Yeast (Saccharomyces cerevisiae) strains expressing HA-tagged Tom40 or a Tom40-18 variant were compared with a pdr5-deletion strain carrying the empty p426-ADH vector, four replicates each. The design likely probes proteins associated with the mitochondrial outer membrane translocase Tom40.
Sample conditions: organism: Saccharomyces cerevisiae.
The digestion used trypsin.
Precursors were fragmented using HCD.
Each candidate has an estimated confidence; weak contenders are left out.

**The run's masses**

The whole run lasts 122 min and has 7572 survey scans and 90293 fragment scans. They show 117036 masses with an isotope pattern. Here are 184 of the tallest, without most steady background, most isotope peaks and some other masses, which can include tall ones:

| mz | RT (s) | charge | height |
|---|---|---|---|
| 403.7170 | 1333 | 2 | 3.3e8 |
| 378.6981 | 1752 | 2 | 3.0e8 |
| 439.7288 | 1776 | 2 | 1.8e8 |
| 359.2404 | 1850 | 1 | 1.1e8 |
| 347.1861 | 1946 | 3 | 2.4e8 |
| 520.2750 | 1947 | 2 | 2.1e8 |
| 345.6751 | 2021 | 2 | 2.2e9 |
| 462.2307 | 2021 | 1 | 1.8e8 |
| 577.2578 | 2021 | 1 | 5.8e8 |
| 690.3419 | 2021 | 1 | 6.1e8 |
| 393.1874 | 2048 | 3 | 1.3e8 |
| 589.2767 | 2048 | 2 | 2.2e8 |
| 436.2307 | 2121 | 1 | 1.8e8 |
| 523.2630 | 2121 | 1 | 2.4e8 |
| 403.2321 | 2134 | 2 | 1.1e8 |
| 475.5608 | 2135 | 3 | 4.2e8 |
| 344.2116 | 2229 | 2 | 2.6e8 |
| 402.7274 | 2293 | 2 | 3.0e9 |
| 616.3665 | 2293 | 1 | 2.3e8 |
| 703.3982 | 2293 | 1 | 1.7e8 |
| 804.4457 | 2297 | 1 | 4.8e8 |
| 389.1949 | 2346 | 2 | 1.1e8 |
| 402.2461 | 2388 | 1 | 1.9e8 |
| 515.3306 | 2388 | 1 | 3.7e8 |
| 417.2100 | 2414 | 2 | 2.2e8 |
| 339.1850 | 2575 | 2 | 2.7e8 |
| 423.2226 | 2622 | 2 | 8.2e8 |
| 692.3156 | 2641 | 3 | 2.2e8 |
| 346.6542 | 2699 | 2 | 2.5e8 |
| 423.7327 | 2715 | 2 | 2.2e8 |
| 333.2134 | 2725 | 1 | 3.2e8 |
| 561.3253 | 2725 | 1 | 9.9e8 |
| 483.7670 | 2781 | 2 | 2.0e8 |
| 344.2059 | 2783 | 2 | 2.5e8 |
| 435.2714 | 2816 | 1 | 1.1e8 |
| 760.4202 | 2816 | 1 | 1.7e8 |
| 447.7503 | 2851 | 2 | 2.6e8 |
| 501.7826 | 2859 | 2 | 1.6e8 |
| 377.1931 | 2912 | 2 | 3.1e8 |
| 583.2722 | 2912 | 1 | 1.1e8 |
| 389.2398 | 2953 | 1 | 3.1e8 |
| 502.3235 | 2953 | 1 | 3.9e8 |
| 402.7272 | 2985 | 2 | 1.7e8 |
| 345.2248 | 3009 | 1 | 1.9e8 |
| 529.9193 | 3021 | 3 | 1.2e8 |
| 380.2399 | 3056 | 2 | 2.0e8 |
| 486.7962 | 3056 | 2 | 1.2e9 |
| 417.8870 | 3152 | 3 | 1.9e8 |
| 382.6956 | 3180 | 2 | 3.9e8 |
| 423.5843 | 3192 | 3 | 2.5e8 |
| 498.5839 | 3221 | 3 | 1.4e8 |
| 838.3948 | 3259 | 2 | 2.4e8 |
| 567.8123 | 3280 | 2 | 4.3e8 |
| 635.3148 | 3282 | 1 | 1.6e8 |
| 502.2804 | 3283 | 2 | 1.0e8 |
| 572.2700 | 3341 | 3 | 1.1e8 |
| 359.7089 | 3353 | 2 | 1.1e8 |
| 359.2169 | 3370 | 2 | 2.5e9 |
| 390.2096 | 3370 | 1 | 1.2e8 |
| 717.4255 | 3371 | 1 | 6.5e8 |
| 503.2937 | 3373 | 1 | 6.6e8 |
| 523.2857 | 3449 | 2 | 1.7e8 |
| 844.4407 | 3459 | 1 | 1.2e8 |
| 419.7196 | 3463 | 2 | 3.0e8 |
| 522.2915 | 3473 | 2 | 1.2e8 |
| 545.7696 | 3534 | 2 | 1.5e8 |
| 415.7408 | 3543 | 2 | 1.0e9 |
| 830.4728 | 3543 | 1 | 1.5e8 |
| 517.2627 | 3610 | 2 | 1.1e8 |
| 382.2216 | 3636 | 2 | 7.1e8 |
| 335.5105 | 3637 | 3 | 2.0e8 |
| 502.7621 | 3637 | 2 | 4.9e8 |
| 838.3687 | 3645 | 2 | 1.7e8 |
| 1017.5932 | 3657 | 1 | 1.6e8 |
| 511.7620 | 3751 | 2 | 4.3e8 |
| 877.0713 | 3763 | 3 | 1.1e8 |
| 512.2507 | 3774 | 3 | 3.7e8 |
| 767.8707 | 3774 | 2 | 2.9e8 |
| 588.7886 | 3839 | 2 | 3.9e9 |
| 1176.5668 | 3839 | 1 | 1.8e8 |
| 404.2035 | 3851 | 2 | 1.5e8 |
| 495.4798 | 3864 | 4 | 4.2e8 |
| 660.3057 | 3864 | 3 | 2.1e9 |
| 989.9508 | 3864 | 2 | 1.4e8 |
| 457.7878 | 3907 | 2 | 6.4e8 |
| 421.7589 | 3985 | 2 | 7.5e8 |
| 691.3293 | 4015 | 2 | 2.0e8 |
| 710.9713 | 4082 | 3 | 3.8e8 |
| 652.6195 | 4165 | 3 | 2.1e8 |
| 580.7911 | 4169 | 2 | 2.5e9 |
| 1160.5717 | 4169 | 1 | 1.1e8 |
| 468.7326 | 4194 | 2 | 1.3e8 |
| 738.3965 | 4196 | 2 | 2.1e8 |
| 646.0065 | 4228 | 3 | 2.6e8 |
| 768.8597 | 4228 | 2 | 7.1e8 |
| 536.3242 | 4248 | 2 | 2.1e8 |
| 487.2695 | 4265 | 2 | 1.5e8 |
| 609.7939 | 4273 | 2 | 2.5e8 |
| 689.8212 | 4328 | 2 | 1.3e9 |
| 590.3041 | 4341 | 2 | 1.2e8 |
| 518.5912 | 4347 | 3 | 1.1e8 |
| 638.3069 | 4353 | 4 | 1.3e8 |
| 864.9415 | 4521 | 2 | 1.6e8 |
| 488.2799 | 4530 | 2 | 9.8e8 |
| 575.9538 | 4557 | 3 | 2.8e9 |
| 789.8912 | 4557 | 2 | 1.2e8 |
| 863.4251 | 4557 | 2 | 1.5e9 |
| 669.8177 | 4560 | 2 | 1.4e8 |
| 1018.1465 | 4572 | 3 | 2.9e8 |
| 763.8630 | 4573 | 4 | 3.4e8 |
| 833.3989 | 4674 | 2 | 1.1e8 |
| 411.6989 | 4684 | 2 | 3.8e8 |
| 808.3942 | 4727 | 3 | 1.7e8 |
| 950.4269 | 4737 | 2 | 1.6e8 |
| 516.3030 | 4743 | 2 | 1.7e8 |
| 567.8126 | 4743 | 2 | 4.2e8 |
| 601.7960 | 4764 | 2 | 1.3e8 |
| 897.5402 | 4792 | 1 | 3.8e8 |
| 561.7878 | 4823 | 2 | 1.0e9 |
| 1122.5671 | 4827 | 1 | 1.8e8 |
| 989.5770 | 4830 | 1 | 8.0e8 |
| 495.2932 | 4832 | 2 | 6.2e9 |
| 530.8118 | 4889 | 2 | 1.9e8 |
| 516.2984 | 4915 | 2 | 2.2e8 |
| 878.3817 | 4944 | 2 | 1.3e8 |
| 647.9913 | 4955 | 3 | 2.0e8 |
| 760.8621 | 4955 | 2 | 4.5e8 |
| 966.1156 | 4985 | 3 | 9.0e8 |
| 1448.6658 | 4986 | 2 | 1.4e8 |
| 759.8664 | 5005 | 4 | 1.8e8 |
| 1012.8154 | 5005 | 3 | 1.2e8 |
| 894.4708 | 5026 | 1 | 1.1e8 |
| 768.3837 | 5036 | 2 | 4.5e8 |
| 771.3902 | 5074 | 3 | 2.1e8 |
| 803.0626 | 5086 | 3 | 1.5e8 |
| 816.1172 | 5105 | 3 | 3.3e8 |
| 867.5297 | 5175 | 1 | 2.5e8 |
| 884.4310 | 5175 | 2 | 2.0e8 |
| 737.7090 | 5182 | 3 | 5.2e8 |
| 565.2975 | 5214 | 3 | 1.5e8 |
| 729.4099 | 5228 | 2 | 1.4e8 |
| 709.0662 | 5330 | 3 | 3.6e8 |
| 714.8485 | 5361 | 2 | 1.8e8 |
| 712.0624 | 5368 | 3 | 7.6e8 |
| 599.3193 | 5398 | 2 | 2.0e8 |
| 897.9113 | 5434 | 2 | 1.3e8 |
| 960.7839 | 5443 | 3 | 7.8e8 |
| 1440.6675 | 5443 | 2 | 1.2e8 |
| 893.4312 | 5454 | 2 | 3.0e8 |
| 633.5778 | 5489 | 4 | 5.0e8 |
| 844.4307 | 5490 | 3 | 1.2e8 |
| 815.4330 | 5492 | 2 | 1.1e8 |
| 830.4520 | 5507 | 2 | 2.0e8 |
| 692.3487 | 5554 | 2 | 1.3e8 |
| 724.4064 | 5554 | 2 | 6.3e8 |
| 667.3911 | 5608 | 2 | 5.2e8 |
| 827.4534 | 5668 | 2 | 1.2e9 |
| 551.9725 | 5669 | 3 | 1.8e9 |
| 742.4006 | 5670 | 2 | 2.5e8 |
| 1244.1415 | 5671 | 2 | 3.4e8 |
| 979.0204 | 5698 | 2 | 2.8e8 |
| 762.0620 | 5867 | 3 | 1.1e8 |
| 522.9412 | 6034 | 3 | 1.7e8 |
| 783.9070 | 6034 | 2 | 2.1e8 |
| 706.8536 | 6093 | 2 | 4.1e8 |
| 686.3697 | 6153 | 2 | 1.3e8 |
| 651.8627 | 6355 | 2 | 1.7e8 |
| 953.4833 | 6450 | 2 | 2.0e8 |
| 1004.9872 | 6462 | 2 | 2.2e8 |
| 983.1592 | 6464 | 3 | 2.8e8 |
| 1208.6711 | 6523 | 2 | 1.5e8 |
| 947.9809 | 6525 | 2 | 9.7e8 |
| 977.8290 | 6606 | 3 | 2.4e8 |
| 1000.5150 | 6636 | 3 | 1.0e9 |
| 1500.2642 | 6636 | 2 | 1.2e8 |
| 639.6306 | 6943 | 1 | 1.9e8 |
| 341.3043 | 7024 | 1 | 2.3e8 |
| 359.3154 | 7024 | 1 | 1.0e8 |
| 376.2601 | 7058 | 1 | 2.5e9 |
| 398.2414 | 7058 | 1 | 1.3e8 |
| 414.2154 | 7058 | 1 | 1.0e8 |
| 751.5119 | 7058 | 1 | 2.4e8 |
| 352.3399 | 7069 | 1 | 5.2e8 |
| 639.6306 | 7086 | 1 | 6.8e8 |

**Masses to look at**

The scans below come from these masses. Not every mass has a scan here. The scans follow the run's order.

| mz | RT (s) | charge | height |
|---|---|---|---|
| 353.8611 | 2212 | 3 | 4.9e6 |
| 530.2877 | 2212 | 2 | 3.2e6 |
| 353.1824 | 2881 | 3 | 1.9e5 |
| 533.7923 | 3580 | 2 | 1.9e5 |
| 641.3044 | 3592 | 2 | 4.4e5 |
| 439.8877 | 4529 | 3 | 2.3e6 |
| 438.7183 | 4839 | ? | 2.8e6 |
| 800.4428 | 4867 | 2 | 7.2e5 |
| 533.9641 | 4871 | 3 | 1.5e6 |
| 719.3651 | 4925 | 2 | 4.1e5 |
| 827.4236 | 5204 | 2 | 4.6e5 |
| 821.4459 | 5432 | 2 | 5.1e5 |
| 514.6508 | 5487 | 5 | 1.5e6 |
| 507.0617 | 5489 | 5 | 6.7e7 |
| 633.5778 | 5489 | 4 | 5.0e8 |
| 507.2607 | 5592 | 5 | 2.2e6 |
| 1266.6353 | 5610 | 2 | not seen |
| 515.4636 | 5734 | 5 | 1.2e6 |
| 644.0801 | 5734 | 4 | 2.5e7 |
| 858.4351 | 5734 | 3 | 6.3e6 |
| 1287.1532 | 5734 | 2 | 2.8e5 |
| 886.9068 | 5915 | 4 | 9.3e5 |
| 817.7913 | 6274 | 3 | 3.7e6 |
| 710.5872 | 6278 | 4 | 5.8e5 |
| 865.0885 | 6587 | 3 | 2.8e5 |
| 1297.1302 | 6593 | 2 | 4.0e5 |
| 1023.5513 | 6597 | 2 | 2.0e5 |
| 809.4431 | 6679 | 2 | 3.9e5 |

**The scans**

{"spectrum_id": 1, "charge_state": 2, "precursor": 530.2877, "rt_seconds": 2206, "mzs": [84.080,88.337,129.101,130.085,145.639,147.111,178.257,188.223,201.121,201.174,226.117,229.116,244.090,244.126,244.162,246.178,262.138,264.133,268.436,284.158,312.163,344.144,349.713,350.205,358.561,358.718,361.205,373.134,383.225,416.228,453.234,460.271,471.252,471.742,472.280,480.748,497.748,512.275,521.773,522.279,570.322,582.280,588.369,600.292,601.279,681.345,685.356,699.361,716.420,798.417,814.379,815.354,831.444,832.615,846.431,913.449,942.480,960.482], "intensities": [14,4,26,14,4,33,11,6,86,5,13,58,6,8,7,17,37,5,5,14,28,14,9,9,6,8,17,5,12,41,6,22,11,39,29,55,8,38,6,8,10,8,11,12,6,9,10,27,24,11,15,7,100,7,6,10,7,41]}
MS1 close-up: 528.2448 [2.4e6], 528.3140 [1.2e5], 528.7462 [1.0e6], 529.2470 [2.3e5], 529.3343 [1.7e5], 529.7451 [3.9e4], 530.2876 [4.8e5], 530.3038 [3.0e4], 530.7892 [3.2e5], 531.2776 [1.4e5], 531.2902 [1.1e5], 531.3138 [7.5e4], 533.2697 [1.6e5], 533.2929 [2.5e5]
Annotation: 147.111 (y1) | 262.138 (y2) | 361.205 (y3) | 460.271 (y4) | 588.369 (y5) | 716.420 (y6) | 358.718 (y6^2+) | 831.444 (y7) | 416.228 (y7^2+) | 960.482 (y8) | 480.748 (y8^2+) | 229.116 (b2) | 344.144 (b3) | 600.292 (b5) | 699.361 (b6) | 798.417 (b7) | 913.449 (b8) | 129.101 (y1-H2O) | 130.085 (y1-NH3) | 244.126 (y2-H2O) | 349.713 (y6-H2O^2+) | 350.205 (y6-NH3^2+) | 942.480 (y8-H2O) | 471.742 (y8-H2O^2+) | 582.280 (b5-H2O) | 681.345 (b6-H2O) | 201.121 (a2) | 521.773 (p-NH3^2+) | 244.090 (internal DQ) | 373.134 (internal EDQ) | 471.252 (internal DQKV) | 84.080 (imm K-NH3) | 522.279 (p-NH3^2+ iso1)
Rank 1: VEDQKVVDK [very high]

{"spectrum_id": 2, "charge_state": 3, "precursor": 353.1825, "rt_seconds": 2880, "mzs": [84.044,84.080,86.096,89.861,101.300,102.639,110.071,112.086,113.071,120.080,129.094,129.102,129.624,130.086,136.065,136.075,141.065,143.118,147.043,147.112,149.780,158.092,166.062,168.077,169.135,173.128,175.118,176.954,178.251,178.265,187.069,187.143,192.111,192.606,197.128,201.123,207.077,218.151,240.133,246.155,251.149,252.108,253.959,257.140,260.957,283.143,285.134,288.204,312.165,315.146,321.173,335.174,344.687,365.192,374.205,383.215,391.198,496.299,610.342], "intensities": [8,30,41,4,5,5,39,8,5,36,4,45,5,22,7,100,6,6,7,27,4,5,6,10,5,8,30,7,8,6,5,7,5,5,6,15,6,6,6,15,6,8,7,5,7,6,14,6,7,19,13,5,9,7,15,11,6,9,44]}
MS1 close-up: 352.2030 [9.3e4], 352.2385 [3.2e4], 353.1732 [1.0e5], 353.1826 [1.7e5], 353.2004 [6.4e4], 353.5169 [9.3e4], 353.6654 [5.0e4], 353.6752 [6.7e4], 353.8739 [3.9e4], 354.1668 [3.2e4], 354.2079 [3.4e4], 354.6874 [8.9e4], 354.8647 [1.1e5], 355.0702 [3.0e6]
Annotation: 175.118 (y1) | 246.155 (y2) | 383.215 (y3) | 192.111 (y3^2+) | 496.299 (y4) | 610.342 (y5) | 374.205 (y6^2+) | 158.092 (y1-NH3) | 283.143 (a2) | 251.149 (internal LH) | 252.108 (internal HN) | 257.140 (internal FH-CO) | 285.134 (internal FH) | 365.192 (internal HNL) | 86.096 (imm L/I) | 110.071 (imm H) | 112.086 (imm R-NH3) | 120.080 (imm F) | 136.075 (imm Y)
Rank 1: YFHNLHAR [very high]

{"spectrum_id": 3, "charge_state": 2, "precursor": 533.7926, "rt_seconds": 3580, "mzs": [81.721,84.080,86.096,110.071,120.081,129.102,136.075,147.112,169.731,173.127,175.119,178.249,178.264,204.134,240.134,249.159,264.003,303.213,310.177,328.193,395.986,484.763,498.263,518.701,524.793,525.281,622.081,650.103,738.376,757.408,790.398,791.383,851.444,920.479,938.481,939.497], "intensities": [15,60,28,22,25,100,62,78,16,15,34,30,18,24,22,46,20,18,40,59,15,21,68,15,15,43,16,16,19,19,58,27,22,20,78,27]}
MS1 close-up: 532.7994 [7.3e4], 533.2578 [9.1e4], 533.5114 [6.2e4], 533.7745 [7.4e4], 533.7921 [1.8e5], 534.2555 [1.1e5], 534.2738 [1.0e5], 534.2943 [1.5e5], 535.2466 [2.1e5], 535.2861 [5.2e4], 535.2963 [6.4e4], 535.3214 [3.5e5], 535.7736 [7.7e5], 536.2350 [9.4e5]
Annotation: 147.112 (y1) | 310.177 (y2) | 738.376 (y6) | 851.444 (y7) | 938.481 (y8) | 757.408 (b7) | 920.479 (b8) | 129.102 (y1-H2O) | 524.793 (p-H2O^2+) | 525.281 (p-NH3^2+) | 84.080 (imm K-NH3) | 86.096 (imm L/I) | 136.075 (imm Y)
Rank 1: KSIDEALYK [very high]

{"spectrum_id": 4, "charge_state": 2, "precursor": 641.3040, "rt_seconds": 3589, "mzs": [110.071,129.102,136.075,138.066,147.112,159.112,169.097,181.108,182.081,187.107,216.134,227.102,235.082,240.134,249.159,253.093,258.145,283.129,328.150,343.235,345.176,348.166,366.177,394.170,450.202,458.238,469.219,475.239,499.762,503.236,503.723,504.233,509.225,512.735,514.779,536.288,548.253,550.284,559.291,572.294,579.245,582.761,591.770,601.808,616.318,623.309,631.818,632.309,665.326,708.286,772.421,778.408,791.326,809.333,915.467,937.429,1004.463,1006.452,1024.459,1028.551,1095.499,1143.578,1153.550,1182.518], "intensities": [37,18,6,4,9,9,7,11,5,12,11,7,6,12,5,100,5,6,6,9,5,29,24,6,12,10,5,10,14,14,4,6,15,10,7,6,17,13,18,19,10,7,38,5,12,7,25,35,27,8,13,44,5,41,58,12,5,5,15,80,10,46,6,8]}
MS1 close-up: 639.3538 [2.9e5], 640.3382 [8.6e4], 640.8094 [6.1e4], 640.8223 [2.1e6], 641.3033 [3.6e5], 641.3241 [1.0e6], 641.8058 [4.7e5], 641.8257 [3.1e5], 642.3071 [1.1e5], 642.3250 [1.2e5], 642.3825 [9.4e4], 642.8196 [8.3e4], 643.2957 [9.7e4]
Annotation: 147.112 (y1) | 450.202 (y3) | 579.245 (y4) | 708.286 (y5) | 809.333 (y6) | 937.429 (y7) | 469.219 (y7^2+) | 1024.459 (y8) | 512.735 (y8^2+) | 1095.499 (y9) | 548.253 (y9^2+) | 1182.518 (y10) | 591.770 (y10^2+) | 187.107 (b2) | 258.145 (b3) | 345.176 (b4) | 1006.452 (b9) | 503.723 (b9^2+) | 129.102 (y1-H2O) | 791.326 (y6-H2O) | 582.761 (y10-H2O^2+) | 169.097 (b2-H2O) | 240.134 (b3-H2O) | 159.112 (a2)
Rank 1: VSASKTEEC[+71.0371]EK [high]

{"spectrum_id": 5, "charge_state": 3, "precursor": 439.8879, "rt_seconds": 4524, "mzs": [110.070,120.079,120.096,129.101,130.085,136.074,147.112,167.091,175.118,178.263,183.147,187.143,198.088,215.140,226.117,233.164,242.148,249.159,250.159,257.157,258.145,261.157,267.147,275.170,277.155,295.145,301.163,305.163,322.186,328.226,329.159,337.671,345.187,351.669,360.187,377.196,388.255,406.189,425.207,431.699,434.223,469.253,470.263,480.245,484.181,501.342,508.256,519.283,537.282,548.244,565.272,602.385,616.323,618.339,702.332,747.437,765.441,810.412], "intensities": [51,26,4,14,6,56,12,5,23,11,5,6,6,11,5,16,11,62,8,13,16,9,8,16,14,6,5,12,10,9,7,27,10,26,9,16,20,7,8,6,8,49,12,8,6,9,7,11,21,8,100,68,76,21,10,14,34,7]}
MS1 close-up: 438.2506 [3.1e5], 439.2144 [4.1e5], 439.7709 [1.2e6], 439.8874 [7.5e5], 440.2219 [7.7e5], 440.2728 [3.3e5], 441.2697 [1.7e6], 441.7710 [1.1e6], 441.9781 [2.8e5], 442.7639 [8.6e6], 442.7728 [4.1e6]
Annotation: 175.118 (y1) | 322.186 (y2) | 469.253 (y3) | 616.323 (y4) | 377.196 (y5^2+) | 810.412 (y6) | 345.187 (b3) | 508.256 (b4) | 565.272 (b5) | 702.332 (b6) | 351.669 (b6^2+) | 425.207 (b7^2+) | 305.163 (y2-NH3) | 548.244 (b5-NH3) | 267.147 (internal FF-CO) | 295.145 (internal FF) | 110.070 (imm H) | 120.079 (imm F) | 136.074 (imm Y)
Rank 1: RSTYGHFFFR [very high]

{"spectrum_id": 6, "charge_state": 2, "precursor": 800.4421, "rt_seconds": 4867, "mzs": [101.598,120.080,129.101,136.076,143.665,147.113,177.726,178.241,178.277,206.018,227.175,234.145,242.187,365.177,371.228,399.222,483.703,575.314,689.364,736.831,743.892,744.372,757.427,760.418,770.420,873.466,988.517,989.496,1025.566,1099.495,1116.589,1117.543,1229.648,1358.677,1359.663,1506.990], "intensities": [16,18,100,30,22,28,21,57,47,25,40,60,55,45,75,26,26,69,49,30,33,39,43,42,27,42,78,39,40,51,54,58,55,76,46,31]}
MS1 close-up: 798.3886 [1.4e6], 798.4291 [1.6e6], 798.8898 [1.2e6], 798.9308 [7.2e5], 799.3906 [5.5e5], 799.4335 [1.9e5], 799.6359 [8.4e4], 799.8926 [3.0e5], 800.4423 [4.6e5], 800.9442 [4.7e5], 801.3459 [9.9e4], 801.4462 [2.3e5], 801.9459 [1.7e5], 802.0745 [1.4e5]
Annotation: 147.113 (y1) | 234.145 (y2) | 575.314 (y5) | 689.364 (y6) | 988.517 (y9) | 1116.589 (y10) | 1229.648 (y11) | 1358.677 (y12) | 743.892 (y13^2+) | 242.187 (b2) | 371.228 (b3) | 1025.566 (b9) | 129.101 (y1-H2O)
Rank 1: LKELQDIANPIMSK [very high]

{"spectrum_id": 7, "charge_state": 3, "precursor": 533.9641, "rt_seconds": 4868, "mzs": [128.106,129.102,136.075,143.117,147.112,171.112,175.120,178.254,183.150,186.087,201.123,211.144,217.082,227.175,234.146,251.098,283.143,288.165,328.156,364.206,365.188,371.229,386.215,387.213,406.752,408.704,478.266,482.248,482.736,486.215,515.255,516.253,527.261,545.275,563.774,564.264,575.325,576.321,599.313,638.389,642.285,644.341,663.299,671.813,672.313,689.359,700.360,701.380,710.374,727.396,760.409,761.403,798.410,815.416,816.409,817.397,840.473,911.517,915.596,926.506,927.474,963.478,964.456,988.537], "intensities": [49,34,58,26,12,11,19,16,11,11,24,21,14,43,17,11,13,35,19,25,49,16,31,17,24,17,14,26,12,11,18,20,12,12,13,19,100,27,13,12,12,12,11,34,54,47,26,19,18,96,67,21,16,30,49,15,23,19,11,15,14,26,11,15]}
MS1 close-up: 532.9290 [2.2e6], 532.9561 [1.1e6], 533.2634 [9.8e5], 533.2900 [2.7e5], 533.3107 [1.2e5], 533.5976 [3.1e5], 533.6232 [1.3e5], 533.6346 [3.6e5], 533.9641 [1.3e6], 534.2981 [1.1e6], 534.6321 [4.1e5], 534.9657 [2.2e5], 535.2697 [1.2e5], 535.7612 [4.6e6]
The same neutral mass as scan 6, in a different charge state and at about the same time. Recurring here: that scan's b3, y1, y2, y5 and y6.
Annotation: 147.112 (y1) | 234.146 (y2) | 365.188 (y3) | 478.266 (y4) | 575.325 (y5) | 288.165 (y5^2+) | 689.359 (y6) | 760.409 (y7) | 371.229 (b3) | 727.396 (b6) | 364.206 (b6^2+) | 840.473 (b7) | 911.517 (b8) | 129.102 (y1-H2O) | 710.374 (b6-NH3) | 283.143 (internal ANP)
Rank 1: LKELQDIANPIMSK [very high]

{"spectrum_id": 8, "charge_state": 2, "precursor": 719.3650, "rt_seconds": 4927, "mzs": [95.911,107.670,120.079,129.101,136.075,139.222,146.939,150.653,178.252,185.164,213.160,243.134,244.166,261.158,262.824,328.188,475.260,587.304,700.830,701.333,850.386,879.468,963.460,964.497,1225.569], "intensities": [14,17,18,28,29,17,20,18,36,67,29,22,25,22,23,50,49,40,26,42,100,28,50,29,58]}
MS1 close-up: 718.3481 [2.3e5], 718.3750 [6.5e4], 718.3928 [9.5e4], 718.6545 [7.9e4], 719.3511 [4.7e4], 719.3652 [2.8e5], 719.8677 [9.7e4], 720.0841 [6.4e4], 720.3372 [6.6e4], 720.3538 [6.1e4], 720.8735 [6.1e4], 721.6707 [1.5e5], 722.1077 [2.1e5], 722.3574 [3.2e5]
Annotation: 261.158 (y3) | 850.386 (y9) | 963.460 (y10) | 1225.569 (y12) | 213.160 (b2) | 328.188 (b3) | 475.260 (b4) | 129.101 (y1-H2O) | 185.164 (a2) | 120.079 (imm F)
Rank 1: VLDFISNSEATGGK [high]

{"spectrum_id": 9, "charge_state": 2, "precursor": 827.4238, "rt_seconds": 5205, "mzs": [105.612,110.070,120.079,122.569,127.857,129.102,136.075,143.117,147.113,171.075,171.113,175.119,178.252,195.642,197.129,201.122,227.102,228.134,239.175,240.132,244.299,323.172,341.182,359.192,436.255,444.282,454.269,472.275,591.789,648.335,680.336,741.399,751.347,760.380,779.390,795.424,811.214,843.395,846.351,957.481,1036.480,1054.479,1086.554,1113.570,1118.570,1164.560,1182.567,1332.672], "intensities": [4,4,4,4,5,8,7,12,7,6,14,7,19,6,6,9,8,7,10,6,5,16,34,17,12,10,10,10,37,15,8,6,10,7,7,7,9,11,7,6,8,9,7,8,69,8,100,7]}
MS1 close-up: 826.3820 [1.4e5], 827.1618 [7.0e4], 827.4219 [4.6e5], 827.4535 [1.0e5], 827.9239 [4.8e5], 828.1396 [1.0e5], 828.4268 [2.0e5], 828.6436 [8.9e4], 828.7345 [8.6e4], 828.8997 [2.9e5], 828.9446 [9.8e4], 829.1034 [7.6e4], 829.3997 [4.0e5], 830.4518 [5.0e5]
Annotation: 147.113 (y1) | 680.336 (y5) | 843.395 (y6) | 1182.567 (y9) | 591.789 (y9^2+) | 648.335 (y10^2+) | 171.113 (b2) | 359.192 (b4) | 472.275 (b5) | 129.102 (y1-H2O) | 779.390 (y6-CH4SO) | 1118.570 (y9-CH4SO) | 1164.560 (y9-H2O) | 240.132 (b3-H2O) | 341.182 (b4-H2O) | 454.269 (b5-H2O) | 143.117 (a2) | 444.282 (a5) | 795.424 (p-CH4SO^2+) | 201.122 (internal LS) | 227.102 (internal PE) | 136.075 (imm Y)
Rank 1: GLSTLPEIYEKM[Oxidation]EK [high]

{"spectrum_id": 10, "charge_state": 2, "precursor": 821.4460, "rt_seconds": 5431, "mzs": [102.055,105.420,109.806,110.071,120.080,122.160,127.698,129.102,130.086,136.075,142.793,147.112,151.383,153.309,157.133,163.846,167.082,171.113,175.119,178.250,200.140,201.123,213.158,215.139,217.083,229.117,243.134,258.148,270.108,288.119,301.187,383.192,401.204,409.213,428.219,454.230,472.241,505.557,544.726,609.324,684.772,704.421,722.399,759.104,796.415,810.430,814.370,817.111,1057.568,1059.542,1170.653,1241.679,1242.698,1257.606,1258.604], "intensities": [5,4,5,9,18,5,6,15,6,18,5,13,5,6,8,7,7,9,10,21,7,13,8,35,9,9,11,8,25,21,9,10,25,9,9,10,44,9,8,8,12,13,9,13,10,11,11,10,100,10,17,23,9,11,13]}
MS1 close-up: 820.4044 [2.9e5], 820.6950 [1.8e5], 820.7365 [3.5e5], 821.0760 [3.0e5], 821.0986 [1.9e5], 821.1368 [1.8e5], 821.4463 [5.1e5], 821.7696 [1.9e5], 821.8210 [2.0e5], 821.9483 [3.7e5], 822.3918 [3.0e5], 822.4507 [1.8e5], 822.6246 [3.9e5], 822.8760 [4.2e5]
Annotation: 147.112 (y1) | 609.324 (y5) | 1057.568 (y9) | 1170.653 (y10) | 1241.679 (y11) | 217.083 (b2) | 288.119 (b3) | 401.204 (b4) | 472.241 (b5) | 129.102 (y1-H2O) | 130.086 (y1-NH3) | 258.148 (y2-H2O) | 270.108 (b3-H2O) | 383.192 (b4-H2O) | 454.230 (b5-H2O) | 102.055 (a1) | 171.113 (internal GL) | 215.139 (internal LE-CO) | 243.134 (internal LE) | 110.071 (imm H) | 136.075 (imm Y)
Rank 1: [Acetyl]-SSAIAIPTHLYGLEK [moderate]

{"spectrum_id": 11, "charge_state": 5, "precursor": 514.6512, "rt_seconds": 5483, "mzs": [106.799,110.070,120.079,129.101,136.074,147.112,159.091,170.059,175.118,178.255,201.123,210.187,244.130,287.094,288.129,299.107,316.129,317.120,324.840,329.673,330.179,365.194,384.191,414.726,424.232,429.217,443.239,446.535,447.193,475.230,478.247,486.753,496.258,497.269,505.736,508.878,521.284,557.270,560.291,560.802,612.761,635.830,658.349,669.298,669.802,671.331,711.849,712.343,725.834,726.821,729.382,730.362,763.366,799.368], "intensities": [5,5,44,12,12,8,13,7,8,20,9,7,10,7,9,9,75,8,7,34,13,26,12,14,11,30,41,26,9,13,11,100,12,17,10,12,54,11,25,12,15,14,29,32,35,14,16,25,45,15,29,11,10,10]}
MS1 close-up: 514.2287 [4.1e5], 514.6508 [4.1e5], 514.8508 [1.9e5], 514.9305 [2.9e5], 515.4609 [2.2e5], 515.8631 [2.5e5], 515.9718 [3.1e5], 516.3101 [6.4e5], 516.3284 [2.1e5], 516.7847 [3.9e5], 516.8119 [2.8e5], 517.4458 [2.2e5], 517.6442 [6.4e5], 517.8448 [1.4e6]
Annotation: 175.118 (y1) | 521.284 (y5) | 658.349 (y6) | 329.673 (y6^2+) | 729.382 (y7) | 365.194 (y7^2+) | 414.726 (y8^2+) | 443.239 (y9^2+) | 486.753 (y10^2+) | 324.840 (y10^3+) | 560.291 (y11^2+) | 669.298 (b11^2+) | 446.535 (b11^3+) | 725.834 (b12^2+) | 799.368 (b13^2+) | 712.343 (y7-NH3) | 478.247 (y10-NH3^2+) | 244.130 (internal SGV) | 110.070 (imm H) | 120.079 (imm F) | 136.074 (imm Y) | 669.802 (b11^2+ iso1)
Rank 1: LKDNHATYQLDLFSGVAHGFAAR, carrying a calcium ion in place of two protons (+37.947 Da) at an undetermined site [low]

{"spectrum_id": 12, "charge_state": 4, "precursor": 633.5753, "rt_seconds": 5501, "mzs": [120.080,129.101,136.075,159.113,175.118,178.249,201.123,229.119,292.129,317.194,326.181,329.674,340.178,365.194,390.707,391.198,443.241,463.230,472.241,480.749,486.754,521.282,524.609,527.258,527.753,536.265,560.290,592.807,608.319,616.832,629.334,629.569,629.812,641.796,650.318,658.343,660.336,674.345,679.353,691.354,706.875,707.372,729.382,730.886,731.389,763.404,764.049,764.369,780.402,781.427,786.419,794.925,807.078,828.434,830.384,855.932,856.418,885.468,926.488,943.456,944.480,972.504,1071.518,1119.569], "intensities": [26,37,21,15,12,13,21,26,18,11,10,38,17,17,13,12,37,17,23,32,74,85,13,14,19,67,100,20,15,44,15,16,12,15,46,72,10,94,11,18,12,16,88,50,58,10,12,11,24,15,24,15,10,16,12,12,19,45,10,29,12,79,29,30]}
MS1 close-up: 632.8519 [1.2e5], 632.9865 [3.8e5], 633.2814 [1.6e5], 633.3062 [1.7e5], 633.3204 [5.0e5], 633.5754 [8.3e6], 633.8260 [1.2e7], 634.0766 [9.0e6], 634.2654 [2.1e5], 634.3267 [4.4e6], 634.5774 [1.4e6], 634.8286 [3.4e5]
Annotation: 175.118 (y1) | 317.194 (y3) | 521.282 (y5) | 658.343 (y6) | 329.674 (y6^2+) | 729.382 (y7) | 365.194 (y7^2+) | 828.434 (y8) | 885.468 (y9) | 443.241 (y9^2+) | 972.504 (y10) | 486.754 (y10^2+) | 1119.569 (y11) | 560.290 (y11^2+) | 616.832 (y12^2+) | 674.345 (y13^2+) | 730.886 (y14^2+) | 794.925 (y15^2+) | 764.049 (y21^3+) | 608.319 (b5) | 679.353 (b6) | 340.178 (b6^2+) | 780.402 (b7) | 390.707 (b7^2+) | 943.456 (b8) | 472.241 (b8^2+) | 1071.518 (b9) | 536.265 (b9^2+) | 592.807 (b10^2+) | 650.318 (b11^2+) | 706.875 (b12^2+) | 463.230 (b8-H2O^2+) | 527.258 (b9-H2O^2+) | 527.753 (b9-NH3^2+) | 641.796 (b11-NH3^2+) | 201.123 (internal LD-CO) | 229.119 (internal LD) | 292.129 (internal YQ) | 391.198 (internal FSGV) | 120.080 (imm F) | 136.075 (imm Y) | 707.372 (b12^2+ iso1) | 731.389 (y14^2+ iso1)
Rank 1: LKDNHATYQLDLFSGVAHGFAAR [very high]

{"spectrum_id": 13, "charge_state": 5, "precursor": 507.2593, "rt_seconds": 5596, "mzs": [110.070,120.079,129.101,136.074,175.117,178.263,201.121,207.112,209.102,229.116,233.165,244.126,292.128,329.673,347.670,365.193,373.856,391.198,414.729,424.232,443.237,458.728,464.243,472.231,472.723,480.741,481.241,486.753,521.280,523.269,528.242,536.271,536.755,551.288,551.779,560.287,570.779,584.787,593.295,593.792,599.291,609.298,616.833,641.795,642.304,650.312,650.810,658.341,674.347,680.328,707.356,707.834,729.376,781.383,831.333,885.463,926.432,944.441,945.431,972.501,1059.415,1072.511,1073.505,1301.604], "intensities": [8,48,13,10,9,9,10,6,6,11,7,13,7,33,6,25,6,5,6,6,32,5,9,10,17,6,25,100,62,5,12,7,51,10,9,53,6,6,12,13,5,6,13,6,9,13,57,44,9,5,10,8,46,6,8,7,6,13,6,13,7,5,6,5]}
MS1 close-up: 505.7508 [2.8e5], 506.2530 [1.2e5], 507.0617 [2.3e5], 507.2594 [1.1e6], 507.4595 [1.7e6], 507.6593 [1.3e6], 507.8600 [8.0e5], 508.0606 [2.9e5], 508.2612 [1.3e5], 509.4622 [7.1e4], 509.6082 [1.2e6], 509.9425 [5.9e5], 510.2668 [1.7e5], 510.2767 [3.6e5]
Against scan 12, the neutral mass is about 0.99 Da heavier. Recurring here: that scan's y7^2+, y9, y9^2+, y10, y10^2+, y11^2+, y12^2+ and y13^2+. Shifted by that mass, divided by the ion's charge: scan 12's b5 to 609.298, b6 to 680.328, b7 to 781.383, b7^2+ to 391.198, b8 to 944.441.
Annotation: 175.117 (y1) | 521.280 (y5) | 658.341 (y6) | 329.673 (y6^2+) | 729.376 (y7) | 365.193 (y7^2+) | 414.729 (y8^2+) | 885.463 (y9) | 443.237 (y9^2+) | 972.501 (y10) | 486.753 (y10^2+) | 560.287 (y11^2+) | 373.856 (y11^3+) | 616.833 (y12^2+) | 674.347 (y13^2+) | 609.298 (b5) | 680.328 (b6) | 781.383 (b7) | 391.198 (b7^2+) | 944.441 (b8) | 472.723 (b8^2+) | 1072.511 (b9) | 536.755 (b9^2+) | 593.295 (b10^2+) | 650.810 (b11^2+) | 707.356 (b12^2+) | 551.288 (y11-H2O^2+) | 551.779 (y11-NH3^2+) | 926.432 (b8-H2O) | 528.242 (b9-NH3^2+) | 584.787 (b10-NH3^2+) | 641.795 (b11-H2O^2+) | 642.304 (b11-NH3^2+) | 201.121 (internal LD-CO) | 209.102 (internal HA) | 229.116 (internal LD) | 244.126 (internal KD) | 292.128 (internal YQ) | 110.070 (imm H) | 120.079 (imm F) | 136.074 (imm Y) | 593.792 (b10^2+ iso1) | 1073.505 (b9 iso1)
Rank 1: LKDN[Deamidated]HATYQLDLFSGVAHGFAAR [high]

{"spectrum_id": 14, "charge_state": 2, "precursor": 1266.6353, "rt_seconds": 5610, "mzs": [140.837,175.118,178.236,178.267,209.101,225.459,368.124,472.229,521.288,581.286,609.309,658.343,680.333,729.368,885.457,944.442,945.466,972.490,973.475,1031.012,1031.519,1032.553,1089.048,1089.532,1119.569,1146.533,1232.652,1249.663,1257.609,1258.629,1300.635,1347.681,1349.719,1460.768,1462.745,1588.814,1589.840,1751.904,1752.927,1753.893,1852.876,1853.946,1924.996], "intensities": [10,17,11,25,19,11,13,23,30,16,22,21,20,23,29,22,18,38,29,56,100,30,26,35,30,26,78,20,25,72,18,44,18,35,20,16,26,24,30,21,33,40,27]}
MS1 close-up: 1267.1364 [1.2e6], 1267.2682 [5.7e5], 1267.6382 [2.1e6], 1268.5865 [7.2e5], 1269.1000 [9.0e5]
Same neutral mass as scan 13, at another charge and at about the same time. Shared peaks include scan 13's b6, b8, y1, y5, y6, y7, y9 and y10.
Annotation: 175.118 (y1) | 521.288 (y5) | 658.343 (y6) | 729.368 (y7) | 885.457 (y9) | 972.490 (y10) | 1119.569 (y11) | 1232.652 (y12) | 1347.681 (y13) | 1460.768 (y14) | 1588.814 (y15) | 1751.904 (y16) | 1031.012 (y19^2+) | 609.309 (b5) | 680.333 (b6) | 944.442 (b8) | 1300.635 (b11) | 1257.609 (p-H2O^2+) | 209.101 (internal HA) | 1031.519 (y19^2+ iso1)
Rank 1: LKDN[Deamidated]HATYQLDLFSGVAHGFAAR [high]

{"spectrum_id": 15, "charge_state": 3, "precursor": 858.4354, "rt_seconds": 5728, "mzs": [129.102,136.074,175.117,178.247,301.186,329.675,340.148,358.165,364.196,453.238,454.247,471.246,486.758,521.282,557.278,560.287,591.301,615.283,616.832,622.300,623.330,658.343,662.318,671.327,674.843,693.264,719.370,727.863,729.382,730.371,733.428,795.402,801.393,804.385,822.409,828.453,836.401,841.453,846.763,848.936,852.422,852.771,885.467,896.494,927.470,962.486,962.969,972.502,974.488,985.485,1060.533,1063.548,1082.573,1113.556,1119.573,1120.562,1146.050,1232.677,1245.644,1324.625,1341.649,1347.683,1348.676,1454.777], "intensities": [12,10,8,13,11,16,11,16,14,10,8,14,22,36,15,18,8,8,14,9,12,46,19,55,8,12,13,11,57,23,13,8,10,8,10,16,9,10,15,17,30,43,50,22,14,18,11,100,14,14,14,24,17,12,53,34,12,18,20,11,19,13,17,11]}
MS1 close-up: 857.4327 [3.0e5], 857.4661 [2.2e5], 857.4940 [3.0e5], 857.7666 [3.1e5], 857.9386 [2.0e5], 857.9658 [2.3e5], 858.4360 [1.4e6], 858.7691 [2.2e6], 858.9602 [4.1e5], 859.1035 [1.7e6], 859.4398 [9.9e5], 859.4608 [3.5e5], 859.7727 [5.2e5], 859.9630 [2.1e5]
Relative to scan 12, this peptide measures about 42.01 Da heavier. Recurring here: that scan's y6^2+, y7, y9, y10, y10^2+, y11, y11^2+ and y12^2+. Moved by the same mass, divided by the ion's charge: scan 12's b7 to 822.409, b8 to 985.485, b9^2+ to 557.278, b11^2+ to 671.327.
Annotation: 175.117 (y1) | 521.282 (y5) | 658.343 (y6) | 329.675 (y6^2+) | 729.382 (y7) | 828.453 (y8) | 885.467 (y9) | 972.502 (y10) | 486.758 (y10^2+) | 1119.573 (y11) | 560.287 (y11^2+) | 1232.677 (y12) | 616.832 (y12^2+) | 1347.683 (y13) | 962.486 (y18^2+) | 822.409 (b7) | 985.485 (b8) | 557.278 (b9^2+) | 1341.649 (b11) | 671.327 (b11^2+) | 727.863 (b12^2+) | 801.393 (b13^2+) | 804.385 (b7-H2O) | 1324.625 (b11-NH3) | 662.318 (b11-H2O^2+) | 836.401 (b14-NH3^2+) | 1120.562 (b20-NH3^2+) | 852.422 (p-H2O^3+) | 852.771 (p-NH3^3+) | 136.074 (imm Y) | 1348.676 (y13 iso1)
Rank 1: [Acetyl]-LKDNHATYQLDLFSGVAHGFAAR [moderate]

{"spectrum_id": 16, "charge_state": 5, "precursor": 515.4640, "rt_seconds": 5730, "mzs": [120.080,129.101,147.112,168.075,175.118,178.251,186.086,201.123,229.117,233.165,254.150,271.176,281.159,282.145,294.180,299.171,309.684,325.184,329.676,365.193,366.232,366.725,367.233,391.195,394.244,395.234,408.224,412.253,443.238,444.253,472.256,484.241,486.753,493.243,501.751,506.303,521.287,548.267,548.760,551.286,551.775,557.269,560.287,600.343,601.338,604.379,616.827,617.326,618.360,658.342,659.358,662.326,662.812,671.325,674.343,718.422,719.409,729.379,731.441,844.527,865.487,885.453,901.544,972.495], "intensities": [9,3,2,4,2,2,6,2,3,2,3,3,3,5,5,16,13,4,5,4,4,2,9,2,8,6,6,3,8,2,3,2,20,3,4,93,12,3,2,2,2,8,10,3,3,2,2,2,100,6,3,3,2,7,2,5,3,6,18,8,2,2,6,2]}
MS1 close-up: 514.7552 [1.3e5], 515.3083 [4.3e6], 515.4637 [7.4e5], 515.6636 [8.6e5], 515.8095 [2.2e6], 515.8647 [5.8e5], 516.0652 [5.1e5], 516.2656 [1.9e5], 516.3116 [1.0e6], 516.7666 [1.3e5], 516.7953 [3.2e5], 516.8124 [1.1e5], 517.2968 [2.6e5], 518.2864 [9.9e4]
Relative to scan 12, this peptide measures about 42.01 Da heavier. Shared peaks include that scan's y7, y7^2+, y9^2+, y10, y10^2+, y11^2+, y12^2+ and y13^2+. Moved by the same mass, divided by the ion's charge: that scan's b8^2+ to 493.243, b9^2+ to 557.269, b11^2+ to 671.325.
Annotation: 175.118 (y1) | 521.287 (y5) | 658.342 (y6) | 329.676 (y6^2+) | 729.379 (y7) | 365.193 (y7^2+) | 443.238 (y9^2+) | 972.495 (y10) | 486.753 (y10^2+) | 560.287 (y11^2+) | 616.827 (y12^2+) | 674.343 (y13^2+) | 493.243 (b8^2+) | 557.269 (b9^2+) | 671.325 (b11^2+) | 551.286 (y11-H2O^2+) | 551.775 (y11-NH3^2+) | 548.267 (b9-H2O^2+) | 548.760 (b9-NH3^2+) | 662.326 (b11-H2O^2+) | 662.812 (b11-NH3^2+) | 391.195 (internal FSGV) | 120.080 (imm F) | 617.326 (y12^2+ iso1)
Rank 1: [Acetyl]-LKDNHATYQLDLFSGVAHGFAAR [low]

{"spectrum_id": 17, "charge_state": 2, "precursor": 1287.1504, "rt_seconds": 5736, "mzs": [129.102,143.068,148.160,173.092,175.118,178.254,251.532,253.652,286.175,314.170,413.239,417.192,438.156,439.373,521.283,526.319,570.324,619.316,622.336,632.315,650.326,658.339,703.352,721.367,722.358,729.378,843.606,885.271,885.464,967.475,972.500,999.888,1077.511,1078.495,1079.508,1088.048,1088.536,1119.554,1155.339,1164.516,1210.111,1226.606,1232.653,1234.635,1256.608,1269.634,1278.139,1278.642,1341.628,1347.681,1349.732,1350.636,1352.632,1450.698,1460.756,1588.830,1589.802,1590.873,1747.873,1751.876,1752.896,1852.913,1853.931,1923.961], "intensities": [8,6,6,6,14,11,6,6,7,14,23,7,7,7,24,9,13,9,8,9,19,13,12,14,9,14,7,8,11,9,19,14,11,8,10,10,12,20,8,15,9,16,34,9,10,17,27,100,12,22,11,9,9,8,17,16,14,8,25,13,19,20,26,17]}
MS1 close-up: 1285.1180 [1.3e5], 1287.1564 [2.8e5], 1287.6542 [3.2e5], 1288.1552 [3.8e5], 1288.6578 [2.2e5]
Relative to scan 12, the neutral mass is about 42.01 Da heavier. Recurring here: that scan's y1, y5, y6, y7, y9, y10 and y11. Moved by the same mass: scan 12's b5 to 650.326, b6 to 721.367.
Annotation: 175.118 (y1) | 521.283 (y5) | 658.339 (y6) | 729.378 (y7) | 885.464 (y9) | 972.500 (y10) | 1119.554 (y11) | 1232.653 (y12) | 1347.681 (y13) | 1460.756 (y14) | 1588.830 (y15) | 1751.876 (y16) | 1852.913 (y17) | 1923.961 (y18) | 1088.048 (y20^2+) | 650.326 (b5) | 721.367 (b6) | 1226.606 (b10) | 1341.628 (b11) | 1079.508 (y20-NH3^2+) | 632.315 (b5-H2O) | 703.352 (b6-H2O) | 967.475 (b8-H2O) | 1278.139 (p-H2O^2+) | 1278.642 (p-NH3^2+) | 173.092 (internal AT) | 1853.931 (y17 iso1)
Rank 1: [Acetyl]-LKDNHATYQLDLFSGVAHGFAAR [high]

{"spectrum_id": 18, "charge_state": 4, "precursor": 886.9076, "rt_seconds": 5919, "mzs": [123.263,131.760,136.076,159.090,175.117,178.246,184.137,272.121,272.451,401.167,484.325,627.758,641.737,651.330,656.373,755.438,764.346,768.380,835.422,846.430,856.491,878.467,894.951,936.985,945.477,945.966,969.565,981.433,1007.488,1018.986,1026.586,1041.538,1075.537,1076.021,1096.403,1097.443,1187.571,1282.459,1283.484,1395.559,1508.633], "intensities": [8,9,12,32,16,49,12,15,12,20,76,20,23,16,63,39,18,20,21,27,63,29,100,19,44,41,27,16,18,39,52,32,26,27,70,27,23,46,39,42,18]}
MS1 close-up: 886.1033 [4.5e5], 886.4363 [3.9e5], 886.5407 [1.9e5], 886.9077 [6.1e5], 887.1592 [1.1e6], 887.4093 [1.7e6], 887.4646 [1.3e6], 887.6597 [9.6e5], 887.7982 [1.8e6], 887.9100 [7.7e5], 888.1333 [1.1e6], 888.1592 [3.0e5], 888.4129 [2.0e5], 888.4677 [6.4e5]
Annotation: 175.117 (y1) | 651.330 (y5) | 1007.488 (y9) | 768.380 (y14^2+) | 846.430 (y16^2+) | 894.951 (y17^2+) | 945.477 (y18^2+) | 1018.986 (y19^2+) | 1075.537 (y20^2+) | 1096.403 (b10) | 1282.459 (b11) | 641.737 (b11^2+) | 1395.559 (b12) | 1508.633 (b13) | 401.167 (internal GLDD) | 136.076 (imm Y) | 159.090 (imm W)
Rank 1: DMGGRDEGYDWLIM[Oxidation]TPGVGLDDKGDALGQQYR [high]

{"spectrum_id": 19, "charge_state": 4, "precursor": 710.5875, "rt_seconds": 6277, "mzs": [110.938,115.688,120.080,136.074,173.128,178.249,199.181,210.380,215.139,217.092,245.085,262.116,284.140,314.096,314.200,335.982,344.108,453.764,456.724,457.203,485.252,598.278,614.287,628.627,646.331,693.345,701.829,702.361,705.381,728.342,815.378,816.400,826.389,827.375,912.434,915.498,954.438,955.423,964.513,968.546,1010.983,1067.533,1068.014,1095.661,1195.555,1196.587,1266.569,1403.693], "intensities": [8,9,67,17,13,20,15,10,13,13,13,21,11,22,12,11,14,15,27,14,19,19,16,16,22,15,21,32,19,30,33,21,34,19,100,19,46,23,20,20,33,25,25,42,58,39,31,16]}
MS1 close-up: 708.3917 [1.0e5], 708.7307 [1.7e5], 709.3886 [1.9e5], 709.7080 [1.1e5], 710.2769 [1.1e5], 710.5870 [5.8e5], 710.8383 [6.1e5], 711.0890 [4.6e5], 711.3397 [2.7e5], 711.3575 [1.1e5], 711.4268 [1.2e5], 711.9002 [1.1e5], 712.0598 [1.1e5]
Annotation: 485.252 (y3) | 614.287 (y4) | 728.342 (y5) | 815.378 (y6) | 912.434 (y7) | 1195.555 (y9) | 598.278 (y9^2+) | 1266.569 (y10) | 954.438 (y15^2+) | 1010.983 (y16^2+) | 1067.533 (y17^2+) | 262.116 (b2) | 284.140 (internal PW) | 120.080 (imm F) | 136.074 (imm Y)
Rank 1: FNDESIIIGYFHHAPWPSNEYFR [very high]

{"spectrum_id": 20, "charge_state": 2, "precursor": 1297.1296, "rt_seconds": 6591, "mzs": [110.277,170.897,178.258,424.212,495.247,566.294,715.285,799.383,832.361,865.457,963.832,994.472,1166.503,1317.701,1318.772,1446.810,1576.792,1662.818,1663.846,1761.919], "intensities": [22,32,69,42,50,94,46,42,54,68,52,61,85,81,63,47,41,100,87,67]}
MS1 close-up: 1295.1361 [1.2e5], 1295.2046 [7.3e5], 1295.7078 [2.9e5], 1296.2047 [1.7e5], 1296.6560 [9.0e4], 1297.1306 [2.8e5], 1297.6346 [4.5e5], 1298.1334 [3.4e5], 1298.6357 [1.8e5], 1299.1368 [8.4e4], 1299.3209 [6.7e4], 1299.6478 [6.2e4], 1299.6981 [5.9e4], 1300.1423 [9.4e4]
Annotation: 424.212 (y3) | 495.247 (y4) | 566.294 (y5) | 865.457 (y7) | 1317.701 (y11) | 1662.818 (y14) | 1761.919 (y15) | 832.361 (b8) | 715.285 (b7-H2O)
Rank 1: ATGQEMDVVSEEPLIEWLAANYK [high]

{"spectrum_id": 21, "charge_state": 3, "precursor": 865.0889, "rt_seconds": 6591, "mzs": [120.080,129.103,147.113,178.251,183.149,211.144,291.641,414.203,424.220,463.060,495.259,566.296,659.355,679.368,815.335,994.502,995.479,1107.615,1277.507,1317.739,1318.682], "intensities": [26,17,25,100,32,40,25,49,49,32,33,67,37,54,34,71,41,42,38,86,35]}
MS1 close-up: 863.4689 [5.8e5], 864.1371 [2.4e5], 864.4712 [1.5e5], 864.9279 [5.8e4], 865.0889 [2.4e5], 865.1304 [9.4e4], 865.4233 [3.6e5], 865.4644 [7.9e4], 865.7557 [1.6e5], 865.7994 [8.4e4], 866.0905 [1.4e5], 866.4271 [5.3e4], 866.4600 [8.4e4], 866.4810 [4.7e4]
The same neutral mass as scan 20, at another charge and at about the same time. Recurring here: that scan's y3, y4 and y5.
Annotation: 147.113 (y1) | 424.220 (y3) | 495.259 (y4) | 566.296 (y5) | 679.368 (y6) | 994.502 (y8) | 1317.739 (y11) | 659.355 (y11^2+) | 129.103 (y1-H2O) | 815.335 (b8-NH3) | 183.149 (internal PL-CO) | 211.144 (internal PL)
Rank 1: ATGQEMDVVSEEPLIEWLAANYK [high]

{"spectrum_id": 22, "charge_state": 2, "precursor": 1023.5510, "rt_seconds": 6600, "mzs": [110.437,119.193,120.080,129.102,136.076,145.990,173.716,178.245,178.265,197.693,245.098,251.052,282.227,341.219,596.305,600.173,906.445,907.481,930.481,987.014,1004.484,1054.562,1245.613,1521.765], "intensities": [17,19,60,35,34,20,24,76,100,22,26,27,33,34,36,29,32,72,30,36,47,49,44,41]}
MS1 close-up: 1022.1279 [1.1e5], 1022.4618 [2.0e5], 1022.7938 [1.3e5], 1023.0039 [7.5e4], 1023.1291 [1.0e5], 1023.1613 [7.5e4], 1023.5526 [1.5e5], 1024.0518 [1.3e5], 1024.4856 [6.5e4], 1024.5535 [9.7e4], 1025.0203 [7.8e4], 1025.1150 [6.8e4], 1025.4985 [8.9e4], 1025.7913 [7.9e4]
Annotation: 1004.484 (y9) | 1245.613 (y11) | 1521.765 (y13) | 341.219 (b3) | 129.102 (y1-H2O) | 136.076 (imm Y)
Rank 1: NILALYLQLAQDDTPMVK [low]

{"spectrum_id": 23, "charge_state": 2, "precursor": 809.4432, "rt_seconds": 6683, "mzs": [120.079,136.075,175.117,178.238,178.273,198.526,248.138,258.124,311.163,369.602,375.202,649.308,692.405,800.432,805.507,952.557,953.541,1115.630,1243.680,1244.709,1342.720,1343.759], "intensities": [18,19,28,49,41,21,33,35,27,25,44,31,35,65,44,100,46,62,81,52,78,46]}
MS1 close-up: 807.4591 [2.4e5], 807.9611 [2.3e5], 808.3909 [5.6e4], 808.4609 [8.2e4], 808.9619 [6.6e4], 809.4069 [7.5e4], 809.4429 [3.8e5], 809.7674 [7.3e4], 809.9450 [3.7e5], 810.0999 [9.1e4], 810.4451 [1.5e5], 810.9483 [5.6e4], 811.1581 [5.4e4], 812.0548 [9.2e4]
Annotation: 175.117 (y1) | 692.405 (y5) | 805.507 (y6) | 952.557 (y7) | 1115.630 (y8) | 1243.680 (y9) | 375.202 (b3) | 258.124 (b2-H2O) | 649.308 (b5-NH3) | 248.138 (a2) | 800.432 (p-H2O^2+) | 120.079 (imm F) | 136.075 (imm Y)
Rank 1: QFVQYFLYQILR [very high]

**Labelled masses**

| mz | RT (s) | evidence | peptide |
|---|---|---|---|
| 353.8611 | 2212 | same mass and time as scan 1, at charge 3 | VEDQKVVDK |
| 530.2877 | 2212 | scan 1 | VEDQKVVDK |
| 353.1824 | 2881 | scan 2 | YFHNLHAR |
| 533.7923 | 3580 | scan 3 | KSIDEALYK |
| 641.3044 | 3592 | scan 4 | VSASKTEEC[+71.0371]EK |
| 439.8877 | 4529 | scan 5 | RSTYGHFFFR |
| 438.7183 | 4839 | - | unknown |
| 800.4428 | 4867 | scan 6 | LKELQDIANPIMSK |
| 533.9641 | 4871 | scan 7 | LKELQDIANPIMSK |
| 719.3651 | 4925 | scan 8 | VLDFISNSEATGGK |
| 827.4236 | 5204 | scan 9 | GLSTLPEIYEKM[Oxidation]EK |
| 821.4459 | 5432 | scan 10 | [Acetyl]-SSAIAIPTHLYGLEK (uncertain) |
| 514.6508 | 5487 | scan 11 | LKDNHATYQLDLFSGVAHGFAAR with a calcium ion in place of two protons (+37.947 Da) (unlocalised) (only a guess) |
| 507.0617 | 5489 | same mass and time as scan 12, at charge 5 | LKDNHATYQLDLFSGVAHGFAAR |
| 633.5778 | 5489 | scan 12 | LKDNHATYQLDLFSGVAHGFAAR |
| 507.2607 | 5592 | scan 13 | LKDN[Deamidated]HATYQLDLFSGVAHGFAAR |
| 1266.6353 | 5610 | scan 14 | LKDN[Deamidated]HATYQLDLFSGVAHGFAAR |
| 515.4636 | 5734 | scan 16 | [Acetyl]-LKDNHATYQLDLFSGVAHGFAAR (uncertain) |
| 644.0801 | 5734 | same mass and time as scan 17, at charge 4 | [Acetyl]-LKDNHATYQLDLFSGVAHGFAAR |
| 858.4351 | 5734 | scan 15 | [Acetyl]-LKDNHATYQLDLFSGVAHGFAAR (uncertain) |
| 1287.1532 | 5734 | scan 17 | [Acetyl]-LKDNHATYQLDLFSGVAHGFAAR |
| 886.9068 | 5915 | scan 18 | DMGGRDEGYDWLIM[Oxidation]TPGVGLDDKGDALGQQYR |
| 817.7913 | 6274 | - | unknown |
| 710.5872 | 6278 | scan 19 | FNDESIIIGYFHHAPWPSNEYFR |
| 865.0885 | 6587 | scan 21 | ATGQEMDVVSEEPLIEWLAANYK |
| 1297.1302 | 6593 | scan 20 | ATGQEMDVVSEEPLIEWLAANYK |
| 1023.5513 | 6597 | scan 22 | NILALYLQLAQDDTPMVK (uncertain) |
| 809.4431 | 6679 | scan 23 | QFVQYFLYQILR |